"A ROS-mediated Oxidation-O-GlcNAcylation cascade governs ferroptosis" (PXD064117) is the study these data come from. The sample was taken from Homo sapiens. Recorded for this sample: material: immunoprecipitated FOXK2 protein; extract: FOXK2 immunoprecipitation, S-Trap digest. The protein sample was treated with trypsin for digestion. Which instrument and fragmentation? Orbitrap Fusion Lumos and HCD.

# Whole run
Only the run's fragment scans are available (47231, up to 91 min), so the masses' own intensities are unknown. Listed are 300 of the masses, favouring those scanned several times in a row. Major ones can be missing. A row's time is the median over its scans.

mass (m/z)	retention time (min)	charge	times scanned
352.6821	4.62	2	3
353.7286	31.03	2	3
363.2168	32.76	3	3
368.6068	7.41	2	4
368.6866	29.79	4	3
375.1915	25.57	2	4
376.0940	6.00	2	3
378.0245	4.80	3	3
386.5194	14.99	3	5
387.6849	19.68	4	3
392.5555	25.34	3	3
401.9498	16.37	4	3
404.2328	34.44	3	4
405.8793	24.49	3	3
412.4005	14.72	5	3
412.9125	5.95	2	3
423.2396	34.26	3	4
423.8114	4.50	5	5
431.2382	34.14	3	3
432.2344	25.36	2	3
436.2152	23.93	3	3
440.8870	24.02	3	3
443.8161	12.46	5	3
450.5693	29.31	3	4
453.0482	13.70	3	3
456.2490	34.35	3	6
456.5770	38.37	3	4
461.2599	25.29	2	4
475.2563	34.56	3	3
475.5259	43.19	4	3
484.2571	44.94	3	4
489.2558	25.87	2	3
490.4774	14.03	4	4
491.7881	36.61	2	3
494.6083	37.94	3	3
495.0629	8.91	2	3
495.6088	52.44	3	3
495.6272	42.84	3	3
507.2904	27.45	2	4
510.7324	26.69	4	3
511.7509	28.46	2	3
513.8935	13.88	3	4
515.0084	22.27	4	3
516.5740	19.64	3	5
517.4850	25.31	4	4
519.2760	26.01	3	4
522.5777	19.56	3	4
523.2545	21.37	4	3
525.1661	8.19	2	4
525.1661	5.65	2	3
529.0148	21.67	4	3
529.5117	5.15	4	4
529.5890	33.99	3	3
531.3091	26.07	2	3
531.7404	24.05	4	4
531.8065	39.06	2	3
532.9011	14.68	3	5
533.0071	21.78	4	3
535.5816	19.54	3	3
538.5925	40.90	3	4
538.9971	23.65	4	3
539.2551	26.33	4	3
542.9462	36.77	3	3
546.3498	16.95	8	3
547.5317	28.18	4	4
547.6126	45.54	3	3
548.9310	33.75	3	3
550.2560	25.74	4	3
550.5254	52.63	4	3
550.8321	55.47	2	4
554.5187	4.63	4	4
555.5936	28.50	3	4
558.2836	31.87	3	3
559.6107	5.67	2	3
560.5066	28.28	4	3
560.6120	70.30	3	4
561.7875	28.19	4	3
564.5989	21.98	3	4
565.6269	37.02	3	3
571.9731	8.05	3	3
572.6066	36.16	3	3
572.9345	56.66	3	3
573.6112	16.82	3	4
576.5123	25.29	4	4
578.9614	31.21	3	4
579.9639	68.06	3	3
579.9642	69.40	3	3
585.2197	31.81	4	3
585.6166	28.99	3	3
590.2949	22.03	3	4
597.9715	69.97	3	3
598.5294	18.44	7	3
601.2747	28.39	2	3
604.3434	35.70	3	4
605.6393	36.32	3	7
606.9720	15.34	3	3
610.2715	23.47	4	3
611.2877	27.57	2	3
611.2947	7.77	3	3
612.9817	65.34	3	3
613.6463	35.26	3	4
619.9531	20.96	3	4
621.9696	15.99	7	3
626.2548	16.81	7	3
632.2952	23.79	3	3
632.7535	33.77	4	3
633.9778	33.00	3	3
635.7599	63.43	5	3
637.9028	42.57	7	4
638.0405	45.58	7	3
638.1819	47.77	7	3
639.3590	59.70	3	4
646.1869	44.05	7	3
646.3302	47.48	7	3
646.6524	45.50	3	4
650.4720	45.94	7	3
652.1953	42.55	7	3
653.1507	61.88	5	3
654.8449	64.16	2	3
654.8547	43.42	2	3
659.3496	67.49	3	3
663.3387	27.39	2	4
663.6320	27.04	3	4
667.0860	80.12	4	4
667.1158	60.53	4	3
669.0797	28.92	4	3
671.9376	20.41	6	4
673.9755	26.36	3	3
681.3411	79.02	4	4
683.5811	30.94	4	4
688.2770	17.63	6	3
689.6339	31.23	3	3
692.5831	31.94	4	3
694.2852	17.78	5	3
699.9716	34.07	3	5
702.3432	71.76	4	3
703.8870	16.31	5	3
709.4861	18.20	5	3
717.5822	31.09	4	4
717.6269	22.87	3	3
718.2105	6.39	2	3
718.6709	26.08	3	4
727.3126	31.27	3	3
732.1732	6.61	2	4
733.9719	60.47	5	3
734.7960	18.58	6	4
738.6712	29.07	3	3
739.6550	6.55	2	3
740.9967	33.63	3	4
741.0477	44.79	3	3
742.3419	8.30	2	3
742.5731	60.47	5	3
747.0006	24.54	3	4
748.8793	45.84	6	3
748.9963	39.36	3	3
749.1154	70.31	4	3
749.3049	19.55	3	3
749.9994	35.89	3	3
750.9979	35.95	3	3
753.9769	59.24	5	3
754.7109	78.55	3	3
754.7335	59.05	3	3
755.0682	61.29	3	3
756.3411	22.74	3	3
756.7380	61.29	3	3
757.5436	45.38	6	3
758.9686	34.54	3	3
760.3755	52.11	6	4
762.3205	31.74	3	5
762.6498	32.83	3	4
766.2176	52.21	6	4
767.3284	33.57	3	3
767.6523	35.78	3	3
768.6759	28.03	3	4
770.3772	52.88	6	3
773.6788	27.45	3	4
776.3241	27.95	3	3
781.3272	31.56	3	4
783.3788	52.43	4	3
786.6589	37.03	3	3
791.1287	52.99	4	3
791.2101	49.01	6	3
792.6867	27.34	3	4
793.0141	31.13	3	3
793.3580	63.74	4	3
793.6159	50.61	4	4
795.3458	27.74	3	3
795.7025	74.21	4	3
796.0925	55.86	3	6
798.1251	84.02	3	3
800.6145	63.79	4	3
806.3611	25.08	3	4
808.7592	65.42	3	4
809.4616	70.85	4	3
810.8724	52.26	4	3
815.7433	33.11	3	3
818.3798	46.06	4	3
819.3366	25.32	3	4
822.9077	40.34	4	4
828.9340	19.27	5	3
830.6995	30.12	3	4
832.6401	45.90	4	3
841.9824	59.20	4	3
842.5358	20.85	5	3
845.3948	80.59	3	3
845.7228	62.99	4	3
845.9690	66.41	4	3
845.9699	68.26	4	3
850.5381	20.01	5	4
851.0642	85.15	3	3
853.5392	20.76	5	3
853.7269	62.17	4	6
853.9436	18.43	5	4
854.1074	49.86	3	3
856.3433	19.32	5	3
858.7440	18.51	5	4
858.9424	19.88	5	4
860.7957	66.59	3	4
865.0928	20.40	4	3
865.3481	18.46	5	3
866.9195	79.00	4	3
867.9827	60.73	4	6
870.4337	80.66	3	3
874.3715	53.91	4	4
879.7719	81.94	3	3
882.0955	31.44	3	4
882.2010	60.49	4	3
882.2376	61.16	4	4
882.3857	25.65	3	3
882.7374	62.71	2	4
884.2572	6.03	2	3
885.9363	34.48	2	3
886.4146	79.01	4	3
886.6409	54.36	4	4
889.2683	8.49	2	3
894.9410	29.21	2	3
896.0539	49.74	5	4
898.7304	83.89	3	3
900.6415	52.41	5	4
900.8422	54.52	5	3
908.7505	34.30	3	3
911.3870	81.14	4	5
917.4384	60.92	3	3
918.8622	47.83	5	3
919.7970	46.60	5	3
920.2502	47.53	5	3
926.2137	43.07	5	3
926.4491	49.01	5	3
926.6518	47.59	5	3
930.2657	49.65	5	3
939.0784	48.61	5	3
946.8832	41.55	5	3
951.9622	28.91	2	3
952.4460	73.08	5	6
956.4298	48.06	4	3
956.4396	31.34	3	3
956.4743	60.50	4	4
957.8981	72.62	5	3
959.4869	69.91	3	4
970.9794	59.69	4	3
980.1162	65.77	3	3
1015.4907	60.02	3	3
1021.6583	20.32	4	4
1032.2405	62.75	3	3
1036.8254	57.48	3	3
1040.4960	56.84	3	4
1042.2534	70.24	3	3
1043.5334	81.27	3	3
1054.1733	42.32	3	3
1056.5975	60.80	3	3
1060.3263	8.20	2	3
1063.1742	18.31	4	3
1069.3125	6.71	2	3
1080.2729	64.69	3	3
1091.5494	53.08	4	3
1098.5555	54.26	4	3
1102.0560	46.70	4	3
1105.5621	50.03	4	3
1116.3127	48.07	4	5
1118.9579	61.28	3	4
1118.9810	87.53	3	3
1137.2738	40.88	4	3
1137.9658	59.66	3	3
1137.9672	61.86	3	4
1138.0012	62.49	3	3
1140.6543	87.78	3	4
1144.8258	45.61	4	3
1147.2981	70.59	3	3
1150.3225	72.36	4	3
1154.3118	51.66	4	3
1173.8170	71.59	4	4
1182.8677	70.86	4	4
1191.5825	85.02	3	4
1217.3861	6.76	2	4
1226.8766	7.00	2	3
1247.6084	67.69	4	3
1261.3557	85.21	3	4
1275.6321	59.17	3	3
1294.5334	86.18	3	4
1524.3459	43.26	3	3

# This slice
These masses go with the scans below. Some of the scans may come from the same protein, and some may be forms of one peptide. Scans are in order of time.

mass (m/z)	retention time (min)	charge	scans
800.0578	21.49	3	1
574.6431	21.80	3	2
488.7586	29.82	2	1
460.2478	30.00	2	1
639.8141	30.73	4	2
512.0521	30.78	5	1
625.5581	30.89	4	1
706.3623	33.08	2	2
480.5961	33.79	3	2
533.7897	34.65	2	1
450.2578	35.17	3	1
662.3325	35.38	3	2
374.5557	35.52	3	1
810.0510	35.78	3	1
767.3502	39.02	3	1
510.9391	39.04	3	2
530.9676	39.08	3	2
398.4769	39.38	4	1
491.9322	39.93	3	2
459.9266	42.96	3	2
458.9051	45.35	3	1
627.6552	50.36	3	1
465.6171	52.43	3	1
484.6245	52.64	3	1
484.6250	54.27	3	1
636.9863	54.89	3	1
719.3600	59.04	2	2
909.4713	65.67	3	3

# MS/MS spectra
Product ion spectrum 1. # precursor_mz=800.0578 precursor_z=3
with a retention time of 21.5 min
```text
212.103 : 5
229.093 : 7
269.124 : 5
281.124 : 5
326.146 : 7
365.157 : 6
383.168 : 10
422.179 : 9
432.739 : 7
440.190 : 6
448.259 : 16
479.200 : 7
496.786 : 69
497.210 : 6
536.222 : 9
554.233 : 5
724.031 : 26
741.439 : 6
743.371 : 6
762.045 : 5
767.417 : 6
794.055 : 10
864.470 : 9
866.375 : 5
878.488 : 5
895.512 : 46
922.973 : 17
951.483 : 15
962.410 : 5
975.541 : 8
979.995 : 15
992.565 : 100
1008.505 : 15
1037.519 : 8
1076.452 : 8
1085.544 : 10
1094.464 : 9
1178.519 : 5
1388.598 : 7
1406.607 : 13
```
Labelled peaks: int(GGP) (212.103), b4 (229.093), int(GGGP) (269.124), b5 (326.146), b6-H2O (365.157), b6 (383.168), b7-H2O (422.179), b7 (440.190), y10(2+) (448.259), b8-H2O (479.200), y11(2+) (496.786), b8 (497.210), b9-H2O (536.222), b9 (554.233), y8 (741.439), y29(3+) (762.045), parent-H2O(3+) (794.055), y10-NH3 (878.488), y10 (895.512), y22(2+) (922.973), y23(2+) (951.483), b15-H2O (962.410), y11-NH3 (975.541), y24(2+) (979.995), y11 (992.565), y25(2+) (1008.505), b17-H2O (1076.452), y27(2+) (1085.544), b17 (1094.464), b20-H2O (1388.598), b20 (1406.607)
Ranking:
1. GGGGPGGGGPGGGSAGGPSQPPGGGGPGIRK - very likely, 90%
From: Far upstream element-binding protein 2 (KHSRP, Q92945)

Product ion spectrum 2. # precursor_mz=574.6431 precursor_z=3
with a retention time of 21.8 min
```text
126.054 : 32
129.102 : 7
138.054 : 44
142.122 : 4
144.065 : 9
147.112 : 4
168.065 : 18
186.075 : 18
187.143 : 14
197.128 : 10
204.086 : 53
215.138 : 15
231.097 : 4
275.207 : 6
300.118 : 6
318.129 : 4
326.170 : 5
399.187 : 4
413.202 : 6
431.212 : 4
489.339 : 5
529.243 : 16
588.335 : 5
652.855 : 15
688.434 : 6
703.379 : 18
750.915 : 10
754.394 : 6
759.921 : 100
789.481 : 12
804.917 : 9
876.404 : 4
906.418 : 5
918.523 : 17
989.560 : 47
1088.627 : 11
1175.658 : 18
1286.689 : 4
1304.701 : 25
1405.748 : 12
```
Labelled peaks: y1-H2O (129.102), ox HexNAc fragment (138.054), ox HexNAc fragment (144.065), y1 (147.112), ox HexNAc-2H2O (168.065), ox HexNAc-H2O (186.075), a2 (187.143), b2-H2O (197.128), ox HexNAc (204.086), b2 (215.138), int(TE) (231.097), y2 (275.207), int(TES-H2O) (300.118), int(TES) (318.129), b3-H2O (326.170), b4-H2O (413.202), b4 (431.212), y4 (489.339), y11(2+) (588.335), y12(2+) (652.855), y6 (688.434), y13(2+) (703.379), Y0(2+) (759.921), y7 (789.481), y8 (918.523), y9 (989.560), y10 (1088.627), y11 (1175.658), y12-H2O (1286.689), y12 (1304.701), y13 (1405.748)
Ranking:
1. ITESVAETAQTIKK + O-linked sugar of composition HexNAc1 (+203.079 Da) (site open) - very likely, 90%
From: Synapse-associated protein 1 (SYAP1, Q96A49)

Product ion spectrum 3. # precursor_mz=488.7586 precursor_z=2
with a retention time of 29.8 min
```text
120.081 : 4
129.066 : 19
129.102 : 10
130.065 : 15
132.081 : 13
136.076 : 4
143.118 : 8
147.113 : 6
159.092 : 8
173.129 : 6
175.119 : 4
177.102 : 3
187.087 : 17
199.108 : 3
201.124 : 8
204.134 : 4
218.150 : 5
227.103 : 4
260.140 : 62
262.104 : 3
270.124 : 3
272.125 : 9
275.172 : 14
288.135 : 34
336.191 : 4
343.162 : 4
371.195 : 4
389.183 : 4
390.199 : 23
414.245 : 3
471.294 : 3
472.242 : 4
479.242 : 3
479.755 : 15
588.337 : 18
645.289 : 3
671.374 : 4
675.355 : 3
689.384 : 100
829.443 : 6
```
Labelled peaks: y1-H2O (129.102), y1 (147.113), immonium W (159.092), y2-NH3 (201.124), y2 (218.150), a2 (260.140), b2-H2O (270.124), int(VD[+57.0215]) (272.125), b2 (288.135), y6-H2O(2+) (336.191), int(VD[+57.0215]A) (343.162), int(VVD[+57.0215]) (371.195), b3 (389.183), y3 (390.199), y4-NH3 (472.242), parent-H2O(2+) (479.755), y5 (588.337), y6-H2O (671.374), y6 (689.384)
Ranking:
1. TWTVVD[+57.0215]AK - likely, 75%
2. none of these - long shot, 25%
From: X-ray repair cross-complementing protein 5 (XRCC5, P13010), if the peptide is right

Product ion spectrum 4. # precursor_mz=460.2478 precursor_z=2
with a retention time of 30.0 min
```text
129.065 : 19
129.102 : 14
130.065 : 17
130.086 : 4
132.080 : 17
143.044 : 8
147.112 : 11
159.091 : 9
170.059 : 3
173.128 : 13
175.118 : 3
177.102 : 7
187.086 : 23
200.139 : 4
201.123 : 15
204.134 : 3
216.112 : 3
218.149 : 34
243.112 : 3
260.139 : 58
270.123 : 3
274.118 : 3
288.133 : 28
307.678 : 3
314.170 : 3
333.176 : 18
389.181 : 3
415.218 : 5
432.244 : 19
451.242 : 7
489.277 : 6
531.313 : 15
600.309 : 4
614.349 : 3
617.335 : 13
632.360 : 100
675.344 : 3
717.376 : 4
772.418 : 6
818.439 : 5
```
Labelled peaks: y1-H2O (129.102), y1-NH3 (130.086), y1 (147.112), immonium W (159.091), y2-H2O (200.139), y2-NH3 (201.123), y2 (218.149), a2 (260.139), b2-H2O (270.123), b2 (288.133), y6-H2O(2+) (307.678), int(VVD) (314.170), y3 (333.176), b3 (389.181), y4-NH3 (415.218), y4 (432.244), parent-H2O(2+) (451.242), y5 (531.313), y6-H2O (614.349), y6 (632.360), y7 (818.439)
Ranking:
1. TWTVVDAK - near certain, 99%
From: X-ray repair cross-complementing protein 5 (XRCC5, P13010)

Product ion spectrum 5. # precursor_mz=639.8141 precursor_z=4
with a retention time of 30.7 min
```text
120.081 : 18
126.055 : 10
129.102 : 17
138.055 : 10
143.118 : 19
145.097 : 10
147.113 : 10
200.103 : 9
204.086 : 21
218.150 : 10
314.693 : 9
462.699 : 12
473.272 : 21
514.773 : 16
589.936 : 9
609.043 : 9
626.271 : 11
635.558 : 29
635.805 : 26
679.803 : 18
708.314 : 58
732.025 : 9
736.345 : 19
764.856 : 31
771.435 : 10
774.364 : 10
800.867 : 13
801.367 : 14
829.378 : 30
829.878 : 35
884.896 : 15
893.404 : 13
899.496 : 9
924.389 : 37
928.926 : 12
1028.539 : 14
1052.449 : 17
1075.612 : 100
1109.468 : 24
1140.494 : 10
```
Labelled peaks: immonium F (120.081), b2(2+) (129.102), y1 (147.113), int(AQ) (200.103), y2 (218.150), y5 (473.272), b9(2+) (514.773), y11-NH3(2+) (626.271), parent-NH3(4+) (635.558), parent-NH3(4+) isotope (635.805), y12(2+) (708.314), y13(2+) (764.856), b7 (771.435), y7 (774.364), y14(2+) (829.378), y14(2+) isotope (829.878), y15-NH3(2+) (884.896), y15(2+) (893.404), b8 (899.496), y16(2+) (928.926), b9 (1028.539), y10 (1140.494)
Ranking:
1. KKDQVTAQEIFQDNHED[+57.0215]GPTAK - long shot, 35%
2. KKDQVTAQEIFQDNHE[+57.0215]DGPTAK - long shot, 35%
3. none of these - long shot, 30%
From: X-ray repair cross-complementing protein 5 (XRCC5, P13010), if the peptide is right

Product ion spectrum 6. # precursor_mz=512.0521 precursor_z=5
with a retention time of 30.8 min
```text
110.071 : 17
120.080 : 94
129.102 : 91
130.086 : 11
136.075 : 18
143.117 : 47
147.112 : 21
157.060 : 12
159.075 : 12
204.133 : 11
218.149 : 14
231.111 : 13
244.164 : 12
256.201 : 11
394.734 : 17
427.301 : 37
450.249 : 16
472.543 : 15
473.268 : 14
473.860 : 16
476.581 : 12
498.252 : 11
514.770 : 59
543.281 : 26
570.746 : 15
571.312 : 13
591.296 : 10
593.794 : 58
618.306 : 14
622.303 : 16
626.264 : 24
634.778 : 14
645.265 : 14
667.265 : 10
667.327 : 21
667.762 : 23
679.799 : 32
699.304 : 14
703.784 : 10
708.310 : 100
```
Labelled peaks: immonium H (110.071), immonium F (120.080), b2(2+) (129.102), y1-NH3 (130.086), y1 (147.112), y2 (218.149), b8(2+) (450.249), y12(3+) (472.543), y5 (473.268), b9(2+) (514.770), y10(2+) (570.746), b10(2+) (571.312), y11-NH3(2+) (626.264), y11(2+) (634.778), y12-H2O(2+) (699.304), y12(2+) (708.310)
Ranking:
1. KKDQVTAQEIFQDNH[+57.0215]EDGPTAK - long shot, 10%
2. KKDQVTAQEIFQD[+57.0215]NHEDGPTAK - long shot, 10%
3. KKDQVTAQEIFQDNHED[+57.0215]GPTAK - long shot, 10%
4. KKDQVTAQEIFQDNHE[+57.0215]DGPTAK - long shot, 10%
5. none of these - toss-up, 60%
From: X-ray repair cross-complementing protein 5 (XRCC5, P13010), if the peptide is right

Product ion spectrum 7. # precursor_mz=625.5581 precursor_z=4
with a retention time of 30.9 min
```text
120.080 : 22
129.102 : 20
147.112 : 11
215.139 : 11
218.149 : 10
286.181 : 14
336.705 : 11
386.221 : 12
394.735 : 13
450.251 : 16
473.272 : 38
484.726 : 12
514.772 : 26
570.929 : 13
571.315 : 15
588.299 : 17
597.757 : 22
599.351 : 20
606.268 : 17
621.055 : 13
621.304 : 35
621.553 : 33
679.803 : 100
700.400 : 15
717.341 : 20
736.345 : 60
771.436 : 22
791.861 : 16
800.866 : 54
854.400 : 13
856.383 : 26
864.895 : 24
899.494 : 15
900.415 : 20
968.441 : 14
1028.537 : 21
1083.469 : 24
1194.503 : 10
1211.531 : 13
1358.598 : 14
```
Labelled peaks: immonium F (120.080), b2(2+) (129.102), y1 (147.112), y2 (218.149), b7(2+) (386.221), b8(2+) (450.251), y5 (473.272), y9(2+) (484.726), b9(2+) (514.772), b10(2+) (571.315), y6 (588.299), y11-NH3(2+) (597.757), b5 (599.351), y11(2+) (606.268), parent-H2O(4+) (621.055), parent-NH3(4+) (621.304), parent-NH3(4+) isotope (621.553), y12(2+) (679.803), b6 (700.400), y7 (717.341), y13(2+) (736.345), b7 (771.436), y14-H2O(2+) (791.861), y14(2+) (800.866), y8 (854.400), y15-NH3(2+) (856.383), y15(2+) (864.895), b8 (899.494), y16(2+) (900.415), y9 (968.441), b9 (1028.537), y10 (1083.469), y11-NH3 (1194.503), y11 (1211.531), y12 (1358.598)
Ranking:
1. KKDQVTAQEIFQDNHEDGPTAK - near certain, 99%
From: X-ray repair cross-complementing protein 5 (XRCC5, P13010)

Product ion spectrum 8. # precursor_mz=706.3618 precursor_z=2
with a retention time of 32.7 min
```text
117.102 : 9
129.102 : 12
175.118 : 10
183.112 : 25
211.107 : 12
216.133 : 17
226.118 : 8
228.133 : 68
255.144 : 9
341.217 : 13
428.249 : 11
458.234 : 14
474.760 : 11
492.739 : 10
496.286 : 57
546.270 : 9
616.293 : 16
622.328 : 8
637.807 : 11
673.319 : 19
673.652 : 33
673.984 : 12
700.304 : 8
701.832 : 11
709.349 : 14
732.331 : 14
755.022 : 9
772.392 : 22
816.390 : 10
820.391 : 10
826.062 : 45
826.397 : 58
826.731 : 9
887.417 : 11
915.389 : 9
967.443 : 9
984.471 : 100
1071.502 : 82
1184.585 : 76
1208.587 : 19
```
Labelled peaks: y1 (175.118), b2-NH3 (211.107), b2 (228.133), b3 (341.217), b4 (428.249), y3 (458.234), y9(2+) (492.739), b7-H2O (709.349), y7 (772.392), y8 (887.417), y9-NH3 (967.443), y9 (984.471), y10 (1071.502), y11 (1184.585)
Ranking:
1. VQISPDSGGLPE[+57.0215]R - likely, 75%
2. none of these - long shot, 25%
From: Far upstream element-binding protein 2 (KHSRP, Q92945), if the peptide is right

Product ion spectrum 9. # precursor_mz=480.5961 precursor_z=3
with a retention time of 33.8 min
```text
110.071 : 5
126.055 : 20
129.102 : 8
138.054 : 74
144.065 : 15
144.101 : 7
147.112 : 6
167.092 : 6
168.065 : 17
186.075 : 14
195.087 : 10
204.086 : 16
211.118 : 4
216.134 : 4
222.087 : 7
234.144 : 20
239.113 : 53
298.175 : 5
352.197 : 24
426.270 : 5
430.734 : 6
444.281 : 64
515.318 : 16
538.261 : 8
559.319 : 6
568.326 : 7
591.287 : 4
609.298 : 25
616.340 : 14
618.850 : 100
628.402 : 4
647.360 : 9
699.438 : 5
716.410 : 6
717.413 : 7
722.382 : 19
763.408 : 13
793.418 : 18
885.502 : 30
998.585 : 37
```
Labelled peaks: immonium H (110.071), y1-H2O (129.102), ox HexNAc fragment (138.054), ox HexNAc fragment (144.065), y1 (147.112), ox HexNAc-2H2O (168.065), ox HexNAc-H2O (186.075), ox HexNAc (204.086), a2 (211.118), y2-H2O (216.134), y2 (234.144), b2 (239.113), int(PLS) (298.175), b3 (352.197), y4-H2O (426.270), y4 (444.281), y5 (515.318), b5 (538.261), y11-H2O(2+) (559.319), y11(2+) (568.326), b6-H2O (591.287), b6 (609.298), Y0(2+) (618.850), y6 (628.402), y7 (699.438), b7 (722.382), b8 (793.418), y9 (885.502), y10 (998.585)
Ranking:
1. THLGEALAPLSK and O-linked sugar of composition HexNAc1 (+203.079 Da), position not fixed by the fragments - very likely, 90%
From: Neurosecretory protein VGF (VGF, O15240)

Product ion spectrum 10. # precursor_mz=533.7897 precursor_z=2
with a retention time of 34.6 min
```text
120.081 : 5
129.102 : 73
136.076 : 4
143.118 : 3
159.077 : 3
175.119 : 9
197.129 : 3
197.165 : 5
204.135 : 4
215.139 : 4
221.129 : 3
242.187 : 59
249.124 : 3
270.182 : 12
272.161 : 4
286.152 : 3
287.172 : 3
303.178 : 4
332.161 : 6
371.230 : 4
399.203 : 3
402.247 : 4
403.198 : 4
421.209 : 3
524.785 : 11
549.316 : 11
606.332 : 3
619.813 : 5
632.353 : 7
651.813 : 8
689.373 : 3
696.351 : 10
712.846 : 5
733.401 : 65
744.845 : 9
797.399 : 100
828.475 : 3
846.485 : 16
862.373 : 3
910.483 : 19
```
Labelled peaks: immonium F (120.081), a1 (129.102), y1 (175.119), int(IT-H2O) (197.129), int(IT) (215.139), a2 (242.187), b2 (270.182), y2-NH3 (286.152), y2 (303.178), b3 (371.230), y6(2+) (399.203), y3 (402.247), parent-H2O(2+) (524.785), y4 (549.316), y5-CH4SO (632.353), y5 (696.351), y6-CH4SO (733.401), y6 (797.399), y7-CH4SO (846.485), y7 (910.483)
Ranking:
1. [+57.0215]-VITM[+15.9949]FVQR - very likely, 85%
2. none of these - long shot, 15%
From: X-ray repair cross-complementing protein 5 (XRCC5, P13010)

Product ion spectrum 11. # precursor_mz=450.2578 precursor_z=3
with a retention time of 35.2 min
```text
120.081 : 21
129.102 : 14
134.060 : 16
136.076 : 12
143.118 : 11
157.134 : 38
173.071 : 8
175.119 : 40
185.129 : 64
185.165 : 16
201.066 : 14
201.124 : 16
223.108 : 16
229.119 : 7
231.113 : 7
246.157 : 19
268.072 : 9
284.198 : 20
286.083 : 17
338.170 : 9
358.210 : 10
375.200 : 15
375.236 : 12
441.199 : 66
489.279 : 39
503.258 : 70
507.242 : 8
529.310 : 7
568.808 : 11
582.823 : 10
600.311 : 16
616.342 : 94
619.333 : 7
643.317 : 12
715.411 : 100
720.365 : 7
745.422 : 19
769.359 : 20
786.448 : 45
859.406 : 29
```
Labelled peaks: immonium Y (136.076), a2 (157.134), y1 (175.119), b2 (185.129), y5(2+) (358.210), b5-H2O (529.310), y9(2+) (582.823), b6-H2O (616.342), y5 (715.411)
Ranking:
1. IAAYKSILQE[+57.0215]R - long shot, 25%
2. IAAYK[+57.0215]SILQER - long shot, 10%
3. none of these - likely, 65%
From: X-ray repair cross-complementing protein 5 (XRCC5, P13010), if the peptide is right

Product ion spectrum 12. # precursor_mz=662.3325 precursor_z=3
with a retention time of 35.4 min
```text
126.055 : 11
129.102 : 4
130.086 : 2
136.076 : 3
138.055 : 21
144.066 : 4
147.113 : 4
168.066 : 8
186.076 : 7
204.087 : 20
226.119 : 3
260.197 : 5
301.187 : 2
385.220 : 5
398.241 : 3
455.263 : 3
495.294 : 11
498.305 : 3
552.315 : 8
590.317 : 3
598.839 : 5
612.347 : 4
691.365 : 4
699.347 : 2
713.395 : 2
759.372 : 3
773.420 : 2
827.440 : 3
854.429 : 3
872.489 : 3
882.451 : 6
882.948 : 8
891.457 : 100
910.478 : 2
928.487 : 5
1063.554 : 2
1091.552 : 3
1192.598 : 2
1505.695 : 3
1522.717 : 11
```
Labelled peaks: y1-H2O (129.102), y1-NH3 (130.086), immonium Y (136.076), ox HexNAc fragment (138.055), ox HexNAc fragment (144.066), y1 (147.113), ox HexNAc-2H2O (168.066), ox HexNAc-H2O (186.076), ox HexNAc (204.087), y2 (260.197), b3 (385.220), b4 (498.305), y5 (590.317), b5 (612.347), y6 (691.365), y12(2+) (699.347), b6 (713.395), b7 (827.440), y7 (854.429), Y0(2+) (891.457), b8-H2O (910.478), b8 (928.487), a9 (1063.554), b9 (1091.552), b10 (1192.598), b13-NH3 (1505.695), b13 (1522.717)
Ranking:
1. RLDINTNTYTSQDLK with O-linked sugar of composition HexNAc1 (+203.079 Da) (unlocalised) - very likely, 90%
From: Nucleotide exchange factor SIL1 (SIL1, Q9H173)

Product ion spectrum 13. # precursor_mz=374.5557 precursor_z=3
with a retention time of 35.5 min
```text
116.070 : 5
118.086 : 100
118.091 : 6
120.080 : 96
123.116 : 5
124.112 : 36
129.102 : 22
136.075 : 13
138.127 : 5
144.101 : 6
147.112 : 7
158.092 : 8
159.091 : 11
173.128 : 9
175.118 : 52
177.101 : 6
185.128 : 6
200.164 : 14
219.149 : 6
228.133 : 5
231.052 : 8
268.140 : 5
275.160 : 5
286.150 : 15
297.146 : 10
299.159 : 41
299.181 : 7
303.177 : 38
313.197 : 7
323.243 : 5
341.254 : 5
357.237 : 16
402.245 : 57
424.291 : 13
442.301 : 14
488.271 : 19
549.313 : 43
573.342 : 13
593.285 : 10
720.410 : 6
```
Against scan 10, this peptide measures about 55.08 Da heavier. The peaks in common include scan 10's y1, y2, y3 and y4.
Labelled peaks: immonium F (120.080), y1-NH3 (158.092), y1 (175.118), int(VQ) (228.133), y4(2+) (275.160), y2-NH3 (286.150), y2 (303.177), b3-H2O (323.243), b3 (341.254), y3 (402.245), b4-H2O (424.291), b4 (442.301), y8-H2O(2+) (488.271), y4 (549.313), b5 (573.342), b6 (720.410)
Ranking:
1. KVITMFVQR - near certain, 99%
From: X-ray repair cross-complementing protein 5 (XRCC5, P13010)

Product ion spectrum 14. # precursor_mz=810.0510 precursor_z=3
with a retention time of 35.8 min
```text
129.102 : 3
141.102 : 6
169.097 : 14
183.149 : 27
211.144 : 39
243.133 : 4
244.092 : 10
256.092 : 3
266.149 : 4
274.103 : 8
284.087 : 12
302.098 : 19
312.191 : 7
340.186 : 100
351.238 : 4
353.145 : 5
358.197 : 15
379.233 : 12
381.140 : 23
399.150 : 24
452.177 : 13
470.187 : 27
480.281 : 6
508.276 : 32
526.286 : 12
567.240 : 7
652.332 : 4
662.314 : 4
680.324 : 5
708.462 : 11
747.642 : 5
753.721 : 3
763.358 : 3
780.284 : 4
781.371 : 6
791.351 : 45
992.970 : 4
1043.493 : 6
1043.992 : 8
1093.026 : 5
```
Labelled peaks: y1-H2O (129.102), b2 (244.092), y13-H2O(2+) (763.358), y17(2+) (992.970), y18(2+) (1043.493), y18(2+) isotope (1043.992), y19(2+) (1093.026)
Ranking:
1. DQVTAQEIFQDNH[+57.0215]EDGPTAKK - long shot, 10%
2. DQVTAQEIFQDNHED[+57.0215]GPTAKK - long shot, 5%
3. DQVTAQEIFQD[+57.0215]NHEDGPTAKK - long shot, 5%
4. DQVTAQEIFQDNHE[+57.0215]DGPTAKK - long shot, 5%
5. none of these - likely, 75%
From: X-ray repair cross-complementing protein 5 (XRCC5, P13010), if the peptide is right

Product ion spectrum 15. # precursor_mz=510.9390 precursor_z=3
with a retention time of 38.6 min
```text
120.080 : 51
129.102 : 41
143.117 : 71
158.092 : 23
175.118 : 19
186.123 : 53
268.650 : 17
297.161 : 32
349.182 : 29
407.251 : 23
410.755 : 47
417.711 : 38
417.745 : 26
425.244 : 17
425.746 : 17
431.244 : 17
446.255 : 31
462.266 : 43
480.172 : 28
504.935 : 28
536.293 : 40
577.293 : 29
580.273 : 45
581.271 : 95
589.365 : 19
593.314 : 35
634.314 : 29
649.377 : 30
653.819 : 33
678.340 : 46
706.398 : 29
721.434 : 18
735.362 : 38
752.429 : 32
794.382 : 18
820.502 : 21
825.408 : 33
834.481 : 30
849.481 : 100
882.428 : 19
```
Labelled peaks: immonium F (120.080), y1-NH3 (158.092), y1 (175.118), b4(2+) (268.650), y3 (349.182), b3 (407.251), y4 (462.266), parent-H2O(3+) (504.935), b4 (536.293), y5 (634.314), b5 (649.377), y6 (735.362), y7 (882.428)
Ranking:
1. RHIEIFTD[+57.0215]LSSR - toss-up, 45%
2. RHIE[+57.0215]IFTDLSSR - long shot, 20%
3. none of these - long shot, 35%
From: X-ray repair cross-complementing protein 5 (XRCC5, P13010), if the peptide is right

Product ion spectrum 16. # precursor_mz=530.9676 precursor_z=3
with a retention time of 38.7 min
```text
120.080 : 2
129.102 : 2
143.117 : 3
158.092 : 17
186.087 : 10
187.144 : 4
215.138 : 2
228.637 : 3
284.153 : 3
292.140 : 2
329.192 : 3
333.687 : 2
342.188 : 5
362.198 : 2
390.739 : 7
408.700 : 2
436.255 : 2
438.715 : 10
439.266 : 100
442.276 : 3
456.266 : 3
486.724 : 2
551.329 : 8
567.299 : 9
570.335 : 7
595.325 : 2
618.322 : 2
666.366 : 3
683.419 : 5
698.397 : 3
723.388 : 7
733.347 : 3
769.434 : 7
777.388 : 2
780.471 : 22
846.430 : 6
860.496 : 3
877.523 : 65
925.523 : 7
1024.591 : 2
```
Labelled peaks: immonium F (120.080), y1-H2O (129.102), b5(2+) (284.153), b6(2+) (333.687), b3 (342.188), b7(2+) (362.198), y4 (551.329), b5 (567.299), b6 (666.366), y5 (698.397), b7 (723.388), y6 (769.434), y8 (925.523), y9 (1024.591)
Ranking:
1. RANPQVGVAFPH[+57.0215]IK - likely, 70%
2. none of these - long shot, 30%
From: X-ray repair cross-complementing protein 5 (XRCC5, P13010), if the peptide is right

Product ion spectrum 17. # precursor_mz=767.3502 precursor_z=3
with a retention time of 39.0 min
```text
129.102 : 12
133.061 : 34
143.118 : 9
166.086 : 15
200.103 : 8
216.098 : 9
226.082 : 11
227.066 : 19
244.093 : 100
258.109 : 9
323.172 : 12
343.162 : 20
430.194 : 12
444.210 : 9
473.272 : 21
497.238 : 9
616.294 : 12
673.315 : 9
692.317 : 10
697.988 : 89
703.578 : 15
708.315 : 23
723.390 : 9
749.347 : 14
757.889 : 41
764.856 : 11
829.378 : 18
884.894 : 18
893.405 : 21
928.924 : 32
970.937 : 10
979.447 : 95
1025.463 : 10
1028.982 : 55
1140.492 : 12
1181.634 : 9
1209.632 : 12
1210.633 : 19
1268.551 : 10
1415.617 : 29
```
Labelled peaks: y1-H2O (129.102), int(AQ) (200.103), a2 (216.098), b2-H2O (226.082), b2-NH3 (227.066), b2 (244.093), int(QE) (258.109), b3 (343.162), int(TAQE) (430.194), b4 (444.210), y5 (473.272), b5-H2O (497.238), y12(2+) (708.315), y13(2+) (764.856), y14(2+) (829.378), y15-NH3(2+) (884.894), y15(2+) (893.405), y16(2+) (928.924), y17-NH3(2+) (970.937), y17(2+) (979.447), y9 (1025.463), y18(2+) (1028.982), y10 (1140.492), y11 (1268.551), y12 (1415.617)
Ranking:
1. DQVTAQEIFQDNH[+57.0215]EDGPTAK - long shot, 30%
2. DQVTAQEIFQDNHED[+57.0215]GPTAK - long shot, 20%
3. DQVTAQEIFQDNHE[+57.0215]DGPTAK - long shot, 20%
4. none of these - long shot, 30%
From: X-ray repair cross-complementing protein 5 (XRCC5, P13010), if the peptide is right

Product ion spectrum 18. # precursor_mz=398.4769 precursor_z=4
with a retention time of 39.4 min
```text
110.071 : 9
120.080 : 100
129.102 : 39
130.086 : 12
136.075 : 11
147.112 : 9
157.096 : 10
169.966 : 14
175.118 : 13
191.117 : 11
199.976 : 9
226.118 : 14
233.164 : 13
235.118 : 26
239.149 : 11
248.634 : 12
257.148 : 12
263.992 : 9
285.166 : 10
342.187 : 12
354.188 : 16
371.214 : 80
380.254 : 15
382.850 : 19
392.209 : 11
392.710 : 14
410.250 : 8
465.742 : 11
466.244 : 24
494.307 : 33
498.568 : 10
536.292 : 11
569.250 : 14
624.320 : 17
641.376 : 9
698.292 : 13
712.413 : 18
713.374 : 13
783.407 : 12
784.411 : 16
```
Labelled peaks: immonium H (110.071), immonium F (120.080), y1-H2O (129.102), y1-NH3 (130.086), y1 (147.112), int(VG) (157.096), int(PQ) (226.118), int(PH) (235.118), b4(2+) (248.634), b2 (285.166), a3 (371.214), y4 (494.307), b5 (624.320), y5 (641.376), y6 (712.413)
Ranking:
1. [+57.0215]-RANPQVGVAFPHIK - likely, 70%
2. none of these - long shot, 30%
From: X-ray repair cross-complementing protein 5 (XRCC5, P13010), if the peptide is right

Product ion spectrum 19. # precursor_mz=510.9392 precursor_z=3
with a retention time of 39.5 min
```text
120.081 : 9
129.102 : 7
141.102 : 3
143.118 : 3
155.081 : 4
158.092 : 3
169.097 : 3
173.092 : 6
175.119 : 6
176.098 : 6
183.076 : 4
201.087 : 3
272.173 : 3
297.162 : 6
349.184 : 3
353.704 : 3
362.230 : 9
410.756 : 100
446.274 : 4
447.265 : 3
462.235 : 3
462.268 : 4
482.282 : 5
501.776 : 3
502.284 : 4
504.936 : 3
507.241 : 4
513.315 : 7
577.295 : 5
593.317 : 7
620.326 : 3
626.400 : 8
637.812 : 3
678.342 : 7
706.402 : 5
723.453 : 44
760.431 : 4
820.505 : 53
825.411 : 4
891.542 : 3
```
Labelled peaks: immonium F (120.081), y1-NH3 (158.092), y1 (175.119), b2(2+) (176.098), b4(2+) (297.162), y3 (349.184), b5(2+) (353.704), y4 (462.268), parent-H2O(3+) (504.936), y5 (577.295), b4 (593.317), y6 (678.342), b5 (706.402), y7 (825.411)
Ranking:
1. RH[+57.0215]IEIFTDLSSR - toss-up, 40%
2. [+57.0215]-RHIEIFTDLSSR - long shot, 25%
3. RHIE[+57.0215]IFTDLSSR - long shot, 10%
4. none of these - long shot, 25%
From: X-ray repair cross-complementing protein 5 (XRCC5, P13010), if the peptide is right

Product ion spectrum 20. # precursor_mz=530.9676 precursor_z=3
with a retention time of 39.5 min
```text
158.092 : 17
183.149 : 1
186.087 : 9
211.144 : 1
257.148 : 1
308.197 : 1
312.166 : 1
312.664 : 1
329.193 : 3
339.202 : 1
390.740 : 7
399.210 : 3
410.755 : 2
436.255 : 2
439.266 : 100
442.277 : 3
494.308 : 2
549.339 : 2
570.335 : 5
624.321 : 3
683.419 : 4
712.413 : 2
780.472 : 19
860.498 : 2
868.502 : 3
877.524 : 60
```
Labelled peaks: b5(2+) (312.664), b3 (399.210), y4 (494.308), b5 (624.321), y6 (712.413), y8 (868.502)
Ranking:
1. [+57.0215]-RANPQVGVAFPHIK - long shot, 35%
2. none of these - likely, 65%
From: X-ray repair cross-complementing protein 5 (XRCC5, P13010), if the peptide is right

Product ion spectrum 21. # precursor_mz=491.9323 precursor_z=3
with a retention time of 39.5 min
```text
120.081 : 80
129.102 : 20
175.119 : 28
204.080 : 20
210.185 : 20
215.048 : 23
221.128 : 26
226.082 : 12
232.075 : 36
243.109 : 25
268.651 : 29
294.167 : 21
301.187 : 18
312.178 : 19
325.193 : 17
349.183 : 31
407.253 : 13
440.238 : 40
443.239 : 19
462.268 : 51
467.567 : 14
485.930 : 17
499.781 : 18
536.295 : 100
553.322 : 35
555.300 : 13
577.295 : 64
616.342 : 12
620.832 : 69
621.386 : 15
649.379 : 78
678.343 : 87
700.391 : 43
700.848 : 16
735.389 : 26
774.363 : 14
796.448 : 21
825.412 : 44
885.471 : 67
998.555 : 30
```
Labelled peaks: immonium F (120.081), y1 (175.119), b4(2+) (268.651), b2 (294.167), b5(2+) (325.193), y3 (349.183), b3 (407.253), y4 (462.268), parent-H2O(3+) (485.930), b4 (536.295), y5 (577.295), a5 (621.386), b5 (649.379), y6 (678.343), b6 (796.448), y7 (825.412)
Ranking:
1. RHIEIFTDLSSR - near certain, 99%
From: X-ray repair cross-complementing protein 5 (XRCC5, P13010)
Probable second peptide in the scan: AC[+57.0215]NQLGQFLQHR (3+), giving b2 (232.075), y2 (312.178), y3 (440.238), y4 (553.322), y5 (700.391), y7 (885.471), y8 (998.555)

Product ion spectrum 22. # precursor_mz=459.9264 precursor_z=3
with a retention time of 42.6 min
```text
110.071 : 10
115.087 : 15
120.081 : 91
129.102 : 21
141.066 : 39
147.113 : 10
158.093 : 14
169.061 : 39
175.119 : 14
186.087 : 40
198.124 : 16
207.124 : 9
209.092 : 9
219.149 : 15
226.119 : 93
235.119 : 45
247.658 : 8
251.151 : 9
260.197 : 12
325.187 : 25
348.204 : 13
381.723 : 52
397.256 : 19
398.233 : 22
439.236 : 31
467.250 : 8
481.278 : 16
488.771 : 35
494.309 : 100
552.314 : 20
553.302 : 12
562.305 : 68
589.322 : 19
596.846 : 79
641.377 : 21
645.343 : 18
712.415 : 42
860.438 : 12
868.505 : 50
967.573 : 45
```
Labelled peaks: immonium H (110.071), immonium F (120.081), y1-H2O (129.102), y1 (147.113), a2 (158.093), b2-NH3 (169.061), b2 (186.087), int(PQ-CO) (198.124), int(PH-CO) (207.124), int(PQ) (226.119), int(PH) (235.119), y4(2+) (247.658), int(HI) (251.151), y2 (260.197), int(PQV) (325.187), int(PHI) (348.204), y3 (397.256), y11(3+) (398.233), int(PQVGV) (481.278), y4 (494.309), int(PQVGVA) (552.314), y11(2+) (596.846), y5 (641.377), y6 (712.415), y8 (868.505), y9 (967.573)
Ranking:
1. ANPQVGVAFPHIK - near certain, 99%
From: X-ray repair cross-complementing protein 5 (XRCC5, P13010)

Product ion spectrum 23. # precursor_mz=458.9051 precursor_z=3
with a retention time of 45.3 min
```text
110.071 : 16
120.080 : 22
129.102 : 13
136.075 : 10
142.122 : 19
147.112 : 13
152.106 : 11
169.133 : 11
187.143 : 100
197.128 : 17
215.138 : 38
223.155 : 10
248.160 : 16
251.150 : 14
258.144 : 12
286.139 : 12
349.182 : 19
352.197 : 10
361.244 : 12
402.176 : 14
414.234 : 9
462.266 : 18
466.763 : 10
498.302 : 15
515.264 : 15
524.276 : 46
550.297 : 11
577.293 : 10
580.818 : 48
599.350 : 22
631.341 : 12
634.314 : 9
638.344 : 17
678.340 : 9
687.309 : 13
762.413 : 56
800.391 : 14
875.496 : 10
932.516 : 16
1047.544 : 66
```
Compared with scan 21, this peptide measures about 99.08 Da lighter. Shared peaks include that scan's y3, y4, y5 and y6. Moved by the same mass: scan 21's b5 to 550.297 (b4 here).
Labelled peaks: immonium H (110.071), immonium F (120.080), a2 (223.155), b2 (251.150), y3 (349.182), y4 (462.266), b4 (550.297), y5 (577.293), y6 (678.340)
Ranking:
1. HIE[+57.0215]IFTDLSSR - likely, 70%
2. none of these - long shot, 30%
From: X-ray repair cross-complementing protein 5 (XRCC5, P13010), if the peptide is right

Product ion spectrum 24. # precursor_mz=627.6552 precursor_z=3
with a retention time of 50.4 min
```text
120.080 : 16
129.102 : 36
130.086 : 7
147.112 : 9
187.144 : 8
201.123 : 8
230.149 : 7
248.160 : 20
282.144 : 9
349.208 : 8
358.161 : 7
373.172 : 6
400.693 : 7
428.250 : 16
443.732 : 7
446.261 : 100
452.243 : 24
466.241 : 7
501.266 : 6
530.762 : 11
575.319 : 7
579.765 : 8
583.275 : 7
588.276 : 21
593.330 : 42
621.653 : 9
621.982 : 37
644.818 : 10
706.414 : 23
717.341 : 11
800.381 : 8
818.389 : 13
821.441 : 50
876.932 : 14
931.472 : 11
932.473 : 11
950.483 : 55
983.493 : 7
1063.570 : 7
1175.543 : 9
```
Labelled peaks: immonium F (120.080), y1-H2O (129.102), y1-NH3 (130.086), y1 (147.112), y2-H2O (230.149), y2 (248.160), y3 (349.208), int(LED) (358.161), b3 (373.172), b7-H2O(2+) (400.693), y4-H2O (428.250), y4 (446.261), b8(2+) (466.241), b4 (501.266), b9(2+) (530.762), y5-H2O (575.319), b10-NH3(2+) (579.765), b10(2+) (588.276), y5 (593.330), parent-H2O(3+) (621.653), parent-NH3(3+) (621.982), b11(2+) (644.818), y6 (706.414), b6 (717.341), b7-H2O (800.381), b7 (818.389), y7 (821.441), y15(2+) (876.932), b8 (931.472), y8-H2O (932.473), y8 (950.483), y9 (1063.570), b10 (1175.543)
Ranking:
1. KDEKTDTLEDLFPTTK - near certain, 99%
From: X-ray repair cross-complementing protein 5 (XRCC5, P13010)

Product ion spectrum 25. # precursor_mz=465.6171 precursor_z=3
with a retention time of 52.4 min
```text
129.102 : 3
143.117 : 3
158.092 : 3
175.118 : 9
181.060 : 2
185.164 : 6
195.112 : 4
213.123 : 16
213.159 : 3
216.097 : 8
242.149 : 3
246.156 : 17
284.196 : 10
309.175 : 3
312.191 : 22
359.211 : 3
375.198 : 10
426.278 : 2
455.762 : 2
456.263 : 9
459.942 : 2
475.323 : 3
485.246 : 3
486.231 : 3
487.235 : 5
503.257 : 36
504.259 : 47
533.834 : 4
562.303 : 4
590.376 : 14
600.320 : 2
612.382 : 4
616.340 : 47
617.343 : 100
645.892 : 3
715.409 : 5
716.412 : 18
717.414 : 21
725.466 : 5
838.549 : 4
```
Labelled peaks: y1-H2O (129.102), b2 (216.097), parent-NH3(3+) (459.942), y4 (475.323), y9(2+) (533.834), y10(2+) (590.376), y5 (612.382), y11-NH3(2+) (645.892), y6 (725.466), y7 (838.549)
Ranking:
1. SQLDIIIHSLKK - very likely, 90%
From: X-ray repair cross-complementing protein 5 (XRCC5, P13010)

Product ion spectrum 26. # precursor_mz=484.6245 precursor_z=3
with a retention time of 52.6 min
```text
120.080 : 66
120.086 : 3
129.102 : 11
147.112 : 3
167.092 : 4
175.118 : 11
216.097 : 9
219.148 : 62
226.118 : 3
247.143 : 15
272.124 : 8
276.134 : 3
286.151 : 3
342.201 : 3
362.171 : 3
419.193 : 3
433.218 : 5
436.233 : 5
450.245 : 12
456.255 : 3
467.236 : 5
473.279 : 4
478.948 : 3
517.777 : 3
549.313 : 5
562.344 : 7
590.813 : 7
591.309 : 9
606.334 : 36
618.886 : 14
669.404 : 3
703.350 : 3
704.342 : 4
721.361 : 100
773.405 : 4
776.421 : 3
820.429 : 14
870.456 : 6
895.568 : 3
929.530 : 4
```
Labelled peaks: y1-H2O (129.102), y1 (147.112), b2 (216.097), parent-NH3(3+) (478.948), y9(2+) (562.344), y10(2+) (618.886), y5 (669.404), y7 (895.568)
Ranking:
1. SQLDIIIH[+57.0215]SLKK - long shot, 30%
2. SQLDIIIHSLK[+57.0215]K - long shot, 5%
3. none of these - likely, 65%
From: X-ray repair cross-complementing protein 5 (XRCC5, P13010), if the peptide is right

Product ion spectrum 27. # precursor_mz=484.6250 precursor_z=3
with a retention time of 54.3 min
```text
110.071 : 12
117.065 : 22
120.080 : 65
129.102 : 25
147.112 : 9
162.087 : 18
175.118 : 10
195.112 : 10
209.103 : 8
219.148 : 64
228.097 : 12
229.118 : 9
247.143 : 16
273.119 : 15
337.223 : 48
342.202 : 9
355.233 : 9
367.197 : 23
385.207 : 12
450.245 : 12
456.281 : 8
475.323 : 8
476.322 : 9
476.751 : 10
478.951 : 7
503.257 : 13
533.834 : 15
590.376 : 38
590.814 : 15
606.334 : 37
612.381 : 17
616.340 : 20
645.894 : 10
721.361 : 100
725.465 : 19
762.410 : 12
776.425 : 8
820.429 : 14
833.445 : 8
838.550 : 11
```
Against scan 25, the neutral mass is about 57.02 Da heavier. The peaks in common include scan 25's y4, y5, y6, y7, y9(2+) and y10(2+). Shifted by that mass: scan 25's b2 to 273.119.
Labelled peaks: immonium H (110.071), a1 (117.065), y1-H2O (129.102), y1 (147.112), b2 (273.119), int(LDI) (342.202), y4 (475.323), y8(2+) (476.322), parent-NH3(3+) (478.951), y9(2+) (533.834), y10(2+) (590.376), y5 (612.381), y11-NH3(2+) (645.894), y6 (725.465), y7 (838.550)
Ranking:
1. [+57.0215]-SQLDIIIHSLKK - toss-up, 60%
2. none of these - toss-up, 40%
From: X-ray repair cross-complementing protein 5 (XRCC5, P13010), if the peptide is right

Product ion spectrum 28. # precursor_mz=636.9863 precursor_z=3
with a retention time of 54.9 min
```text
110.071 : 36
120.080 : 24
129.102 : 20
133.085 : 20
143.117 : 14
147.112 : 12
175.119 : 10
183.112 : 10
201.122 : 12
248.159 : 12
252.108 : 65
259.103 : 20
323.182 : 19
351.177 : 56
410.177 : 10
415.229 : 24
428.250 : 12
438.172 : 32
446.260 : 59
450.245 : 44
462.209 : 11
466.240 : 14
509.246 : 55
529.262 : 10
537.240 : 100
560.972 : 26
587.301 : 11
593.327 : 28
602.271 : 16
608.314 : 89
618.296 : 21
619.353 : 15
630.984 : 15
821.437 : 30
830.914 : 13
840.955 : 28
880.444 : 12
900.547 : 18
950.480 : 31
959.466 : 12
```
Compared with scan 24, this peptide measures about 27.99 Da heavier. Recurring here: scan 24's y1, y2, y4, y5, y7 and y8. Shifted by that mass, divided by the ion's charge: scan 24's b4 to 529.262, b8 to 959.466, b10(2+) to 602.271.
Labelled peaks: immonium F (120.080), a1 (129.102), y1 (147.112), y2 (248.159), y4-H2O (428.250), y4 (446.260), b4 (529.262), y5 (593.327), b10(2+) (602.271), parent-H2O(3+) (630.984), y7 (821.437), y8 (950.480), b8 (959.466)
Ranking:
1. [+27.9949]-KDEKTDTLEDLFPTTK - toss-up, 55%
2. none of these - toss-up, 45%
From: X-ray repair cross-complementing protein 5 (XRCC5, P13010), if the peptide is right

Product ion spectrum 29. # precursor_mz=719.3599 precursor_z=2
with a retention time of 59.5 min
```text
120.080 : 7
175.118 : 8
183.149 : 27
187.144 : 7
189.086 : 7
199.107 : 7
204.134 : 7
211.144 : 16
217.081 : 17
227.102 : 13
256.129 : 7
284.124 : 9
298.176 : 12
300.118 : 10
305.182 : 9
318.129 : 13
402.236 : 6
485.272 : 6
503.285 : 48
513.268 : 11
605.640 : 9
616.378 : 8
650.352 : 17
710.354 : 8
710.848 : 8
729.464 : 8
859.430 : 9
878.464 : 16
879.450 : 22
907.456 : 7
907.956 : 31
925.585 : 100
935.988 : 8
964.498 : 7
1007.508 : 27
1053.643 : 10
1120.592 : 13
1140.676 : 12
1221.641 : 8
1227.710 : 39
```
Labelled peaks: nothing assigned
Ranking: not identified

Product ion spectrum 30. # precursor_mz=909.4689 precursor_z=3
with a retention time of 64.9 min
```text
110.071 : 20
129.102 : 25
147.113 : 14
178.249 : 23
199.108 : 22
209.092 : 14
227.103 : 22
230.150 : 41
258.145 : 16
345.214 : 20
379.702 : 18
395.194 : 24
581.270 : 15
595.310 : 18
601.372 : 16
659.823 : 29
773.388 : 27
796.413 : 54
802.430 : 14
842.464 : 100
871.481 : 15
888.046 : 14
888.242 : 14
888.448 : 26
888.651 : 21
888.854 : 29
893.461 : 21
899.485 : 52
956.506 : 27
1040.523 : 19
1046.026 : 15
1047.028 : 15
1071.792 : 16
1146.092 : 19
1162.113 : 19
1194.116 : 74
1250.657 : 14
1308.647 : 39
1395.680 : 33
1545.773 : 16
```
Labelled peaks: immonium H (110.071), y1-H2O (129.102), y1 (147.113), a2 (199.108), b2-H2O (209.092), b2 (227.103), y2-H2O (230.150), int(PPAE) (395.194), int(PPAEVT) (595.310), y20(3+) (796.413), y8 (842.464), y9 (956.506), y17(2+) (1040.523), y20-CH4SO(2+) (1162.113), y20(2+) (1194.116), y21(2+) (1250.657)
Ranking:
1. EPLPPIQQH[+57.0215]IWNM[+15.9949]LNPPAEVTTK - long shot, 25%
2. EPLPPIQQHIWNM[+15.9949]LNPPAE[+57.0215]VTTK - long shot, 10%
3. none of these - likely, 65%
From: X-ray repair cross-complementing protein 5 (XRCC5, P13010), if the peptide is right

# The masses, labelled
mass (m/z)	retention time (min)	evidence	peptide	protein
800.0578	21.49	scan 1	GGGGPGGGGPGGGSAGGPSQPPGGGGPGIRK	KHSRP
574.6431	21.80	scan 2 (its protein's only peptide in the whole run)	ITESVAETAQTIKK with O-linked sugar of composition HexNAc1 (+203.079 Da) (unlocalised)	SYAP1 (rests on one peptide)
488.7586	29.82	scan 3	TWTVVD[+57.0215]AK (uncertain)	XRCC5, if the peptide is right
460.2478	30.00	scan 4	TWTVVDAK	XRCC5
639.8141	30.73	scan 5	KKDQVTAQEIFQDNHED[+57.0215]GPTAK (only a guess)	XRCC5, if the peptide is right
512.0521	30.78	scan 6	KKDQVTAQEIFQDNH[+57.0215]EDGPTAK (only a guess)	XRCC5, if the peptide is right
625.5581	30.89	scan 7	KKDQVTAQEIFQDNHEDGPTAK	XRCC5
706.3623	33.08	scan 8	VQISPDSGGLPE[+57.0215]R (uncertain)	KHSRP, if the peptide is right
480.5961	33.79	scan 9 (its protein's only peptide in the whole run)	THLGEALAPLSK and O-linked sugar of composition HexNAc1 (+203.079 Da), position not fixed by the fragments	VGF (rests on one peptide)
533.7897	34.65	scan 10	[+57.0215]-VITM[+15.9949]FVQR	XRCC5
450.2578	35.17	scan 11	IAAYKSILQE[+57.0215]R (only a guess)	XRCC5, if the peptide is right
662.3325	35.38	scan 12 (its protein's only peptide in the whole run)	RLDINTNTYTSQDLK + O-linked sugar of composition HexNAc1 (+203.079 Da) (site open)	SIL1 (rests on one peptide)
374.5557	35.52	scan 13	KVITMFVQR	XRCC5
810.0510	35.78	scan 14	DQVTAQEIFQDNH[+57.0215]EDGPTAKK (only a guess)	XRCC5, if the peptide is right
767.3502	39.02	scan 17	DQVTAQEIFQDNH[+57.0215]EDGPTAK (only a guess)	XRCC5, if the peptide is right
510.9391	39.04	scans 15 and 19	RHIEIFTD[+57.0215]LSSR (only a guess)	XRCC5, if the peptide is right
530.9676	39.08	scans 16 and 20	RANPQVGVAFPH[+57.0215]IK (uncertain)	XRCC5, if the peptide is right
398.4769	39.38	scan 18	[+57.0215]-RANPQVGVAFPHIK (uncertain)	XRCC5, if the peptide is right
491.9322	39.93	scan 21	RHIEIFTDLSSR	XRCC5
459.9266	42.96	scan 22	ANPQVGVAFPHIK	XRCC5
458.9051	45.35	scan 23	HIE[+57.0215]IFTDLSSR (uncertain)	XRCC5, if the peptide is right
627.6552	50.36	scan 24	KDEKTDTLEDLFPTTK	XRCC5
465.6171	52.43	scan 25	SQLDIIIHSLKK	XRCC5
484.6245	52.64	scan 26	SQLDIIIH[+57.0215]SLKK (only a guess)	XRCC5, if the peptide is right
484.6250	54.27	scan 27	[+57.0215]-SQLDIIIHSLKK (uncertain)	XRCC5, if the peptide is right
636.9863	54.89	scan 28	[+27.9949]-KDEKTDTLEDLFPTTK (uncertain)	XRCC5, if the peptide is right
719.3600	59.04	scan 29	unlabelled	-
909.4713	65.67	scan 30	EPLPPIQQH[+57.0215]IWNM[+15.9949]LNPPAEVTTK (only a guess)	XRCC5, if the peptide is right

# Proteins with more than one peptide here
- Scans 4, 7, 10, 13, 21, 22, 24 and 25: 8 peptides of X-ray repair cross-complementing protein 5 (XRCC5, P13010). These scans cover residues 36-44, 130-141, 145-156, 275-282, 401-413, 466-481 and 544-565 of its 732 residues. Scans 3, 5, 6, 11, 14, 15, 16, 17, 18, 19, 20, 23, 26, 27, 28 and 30 may belong here too.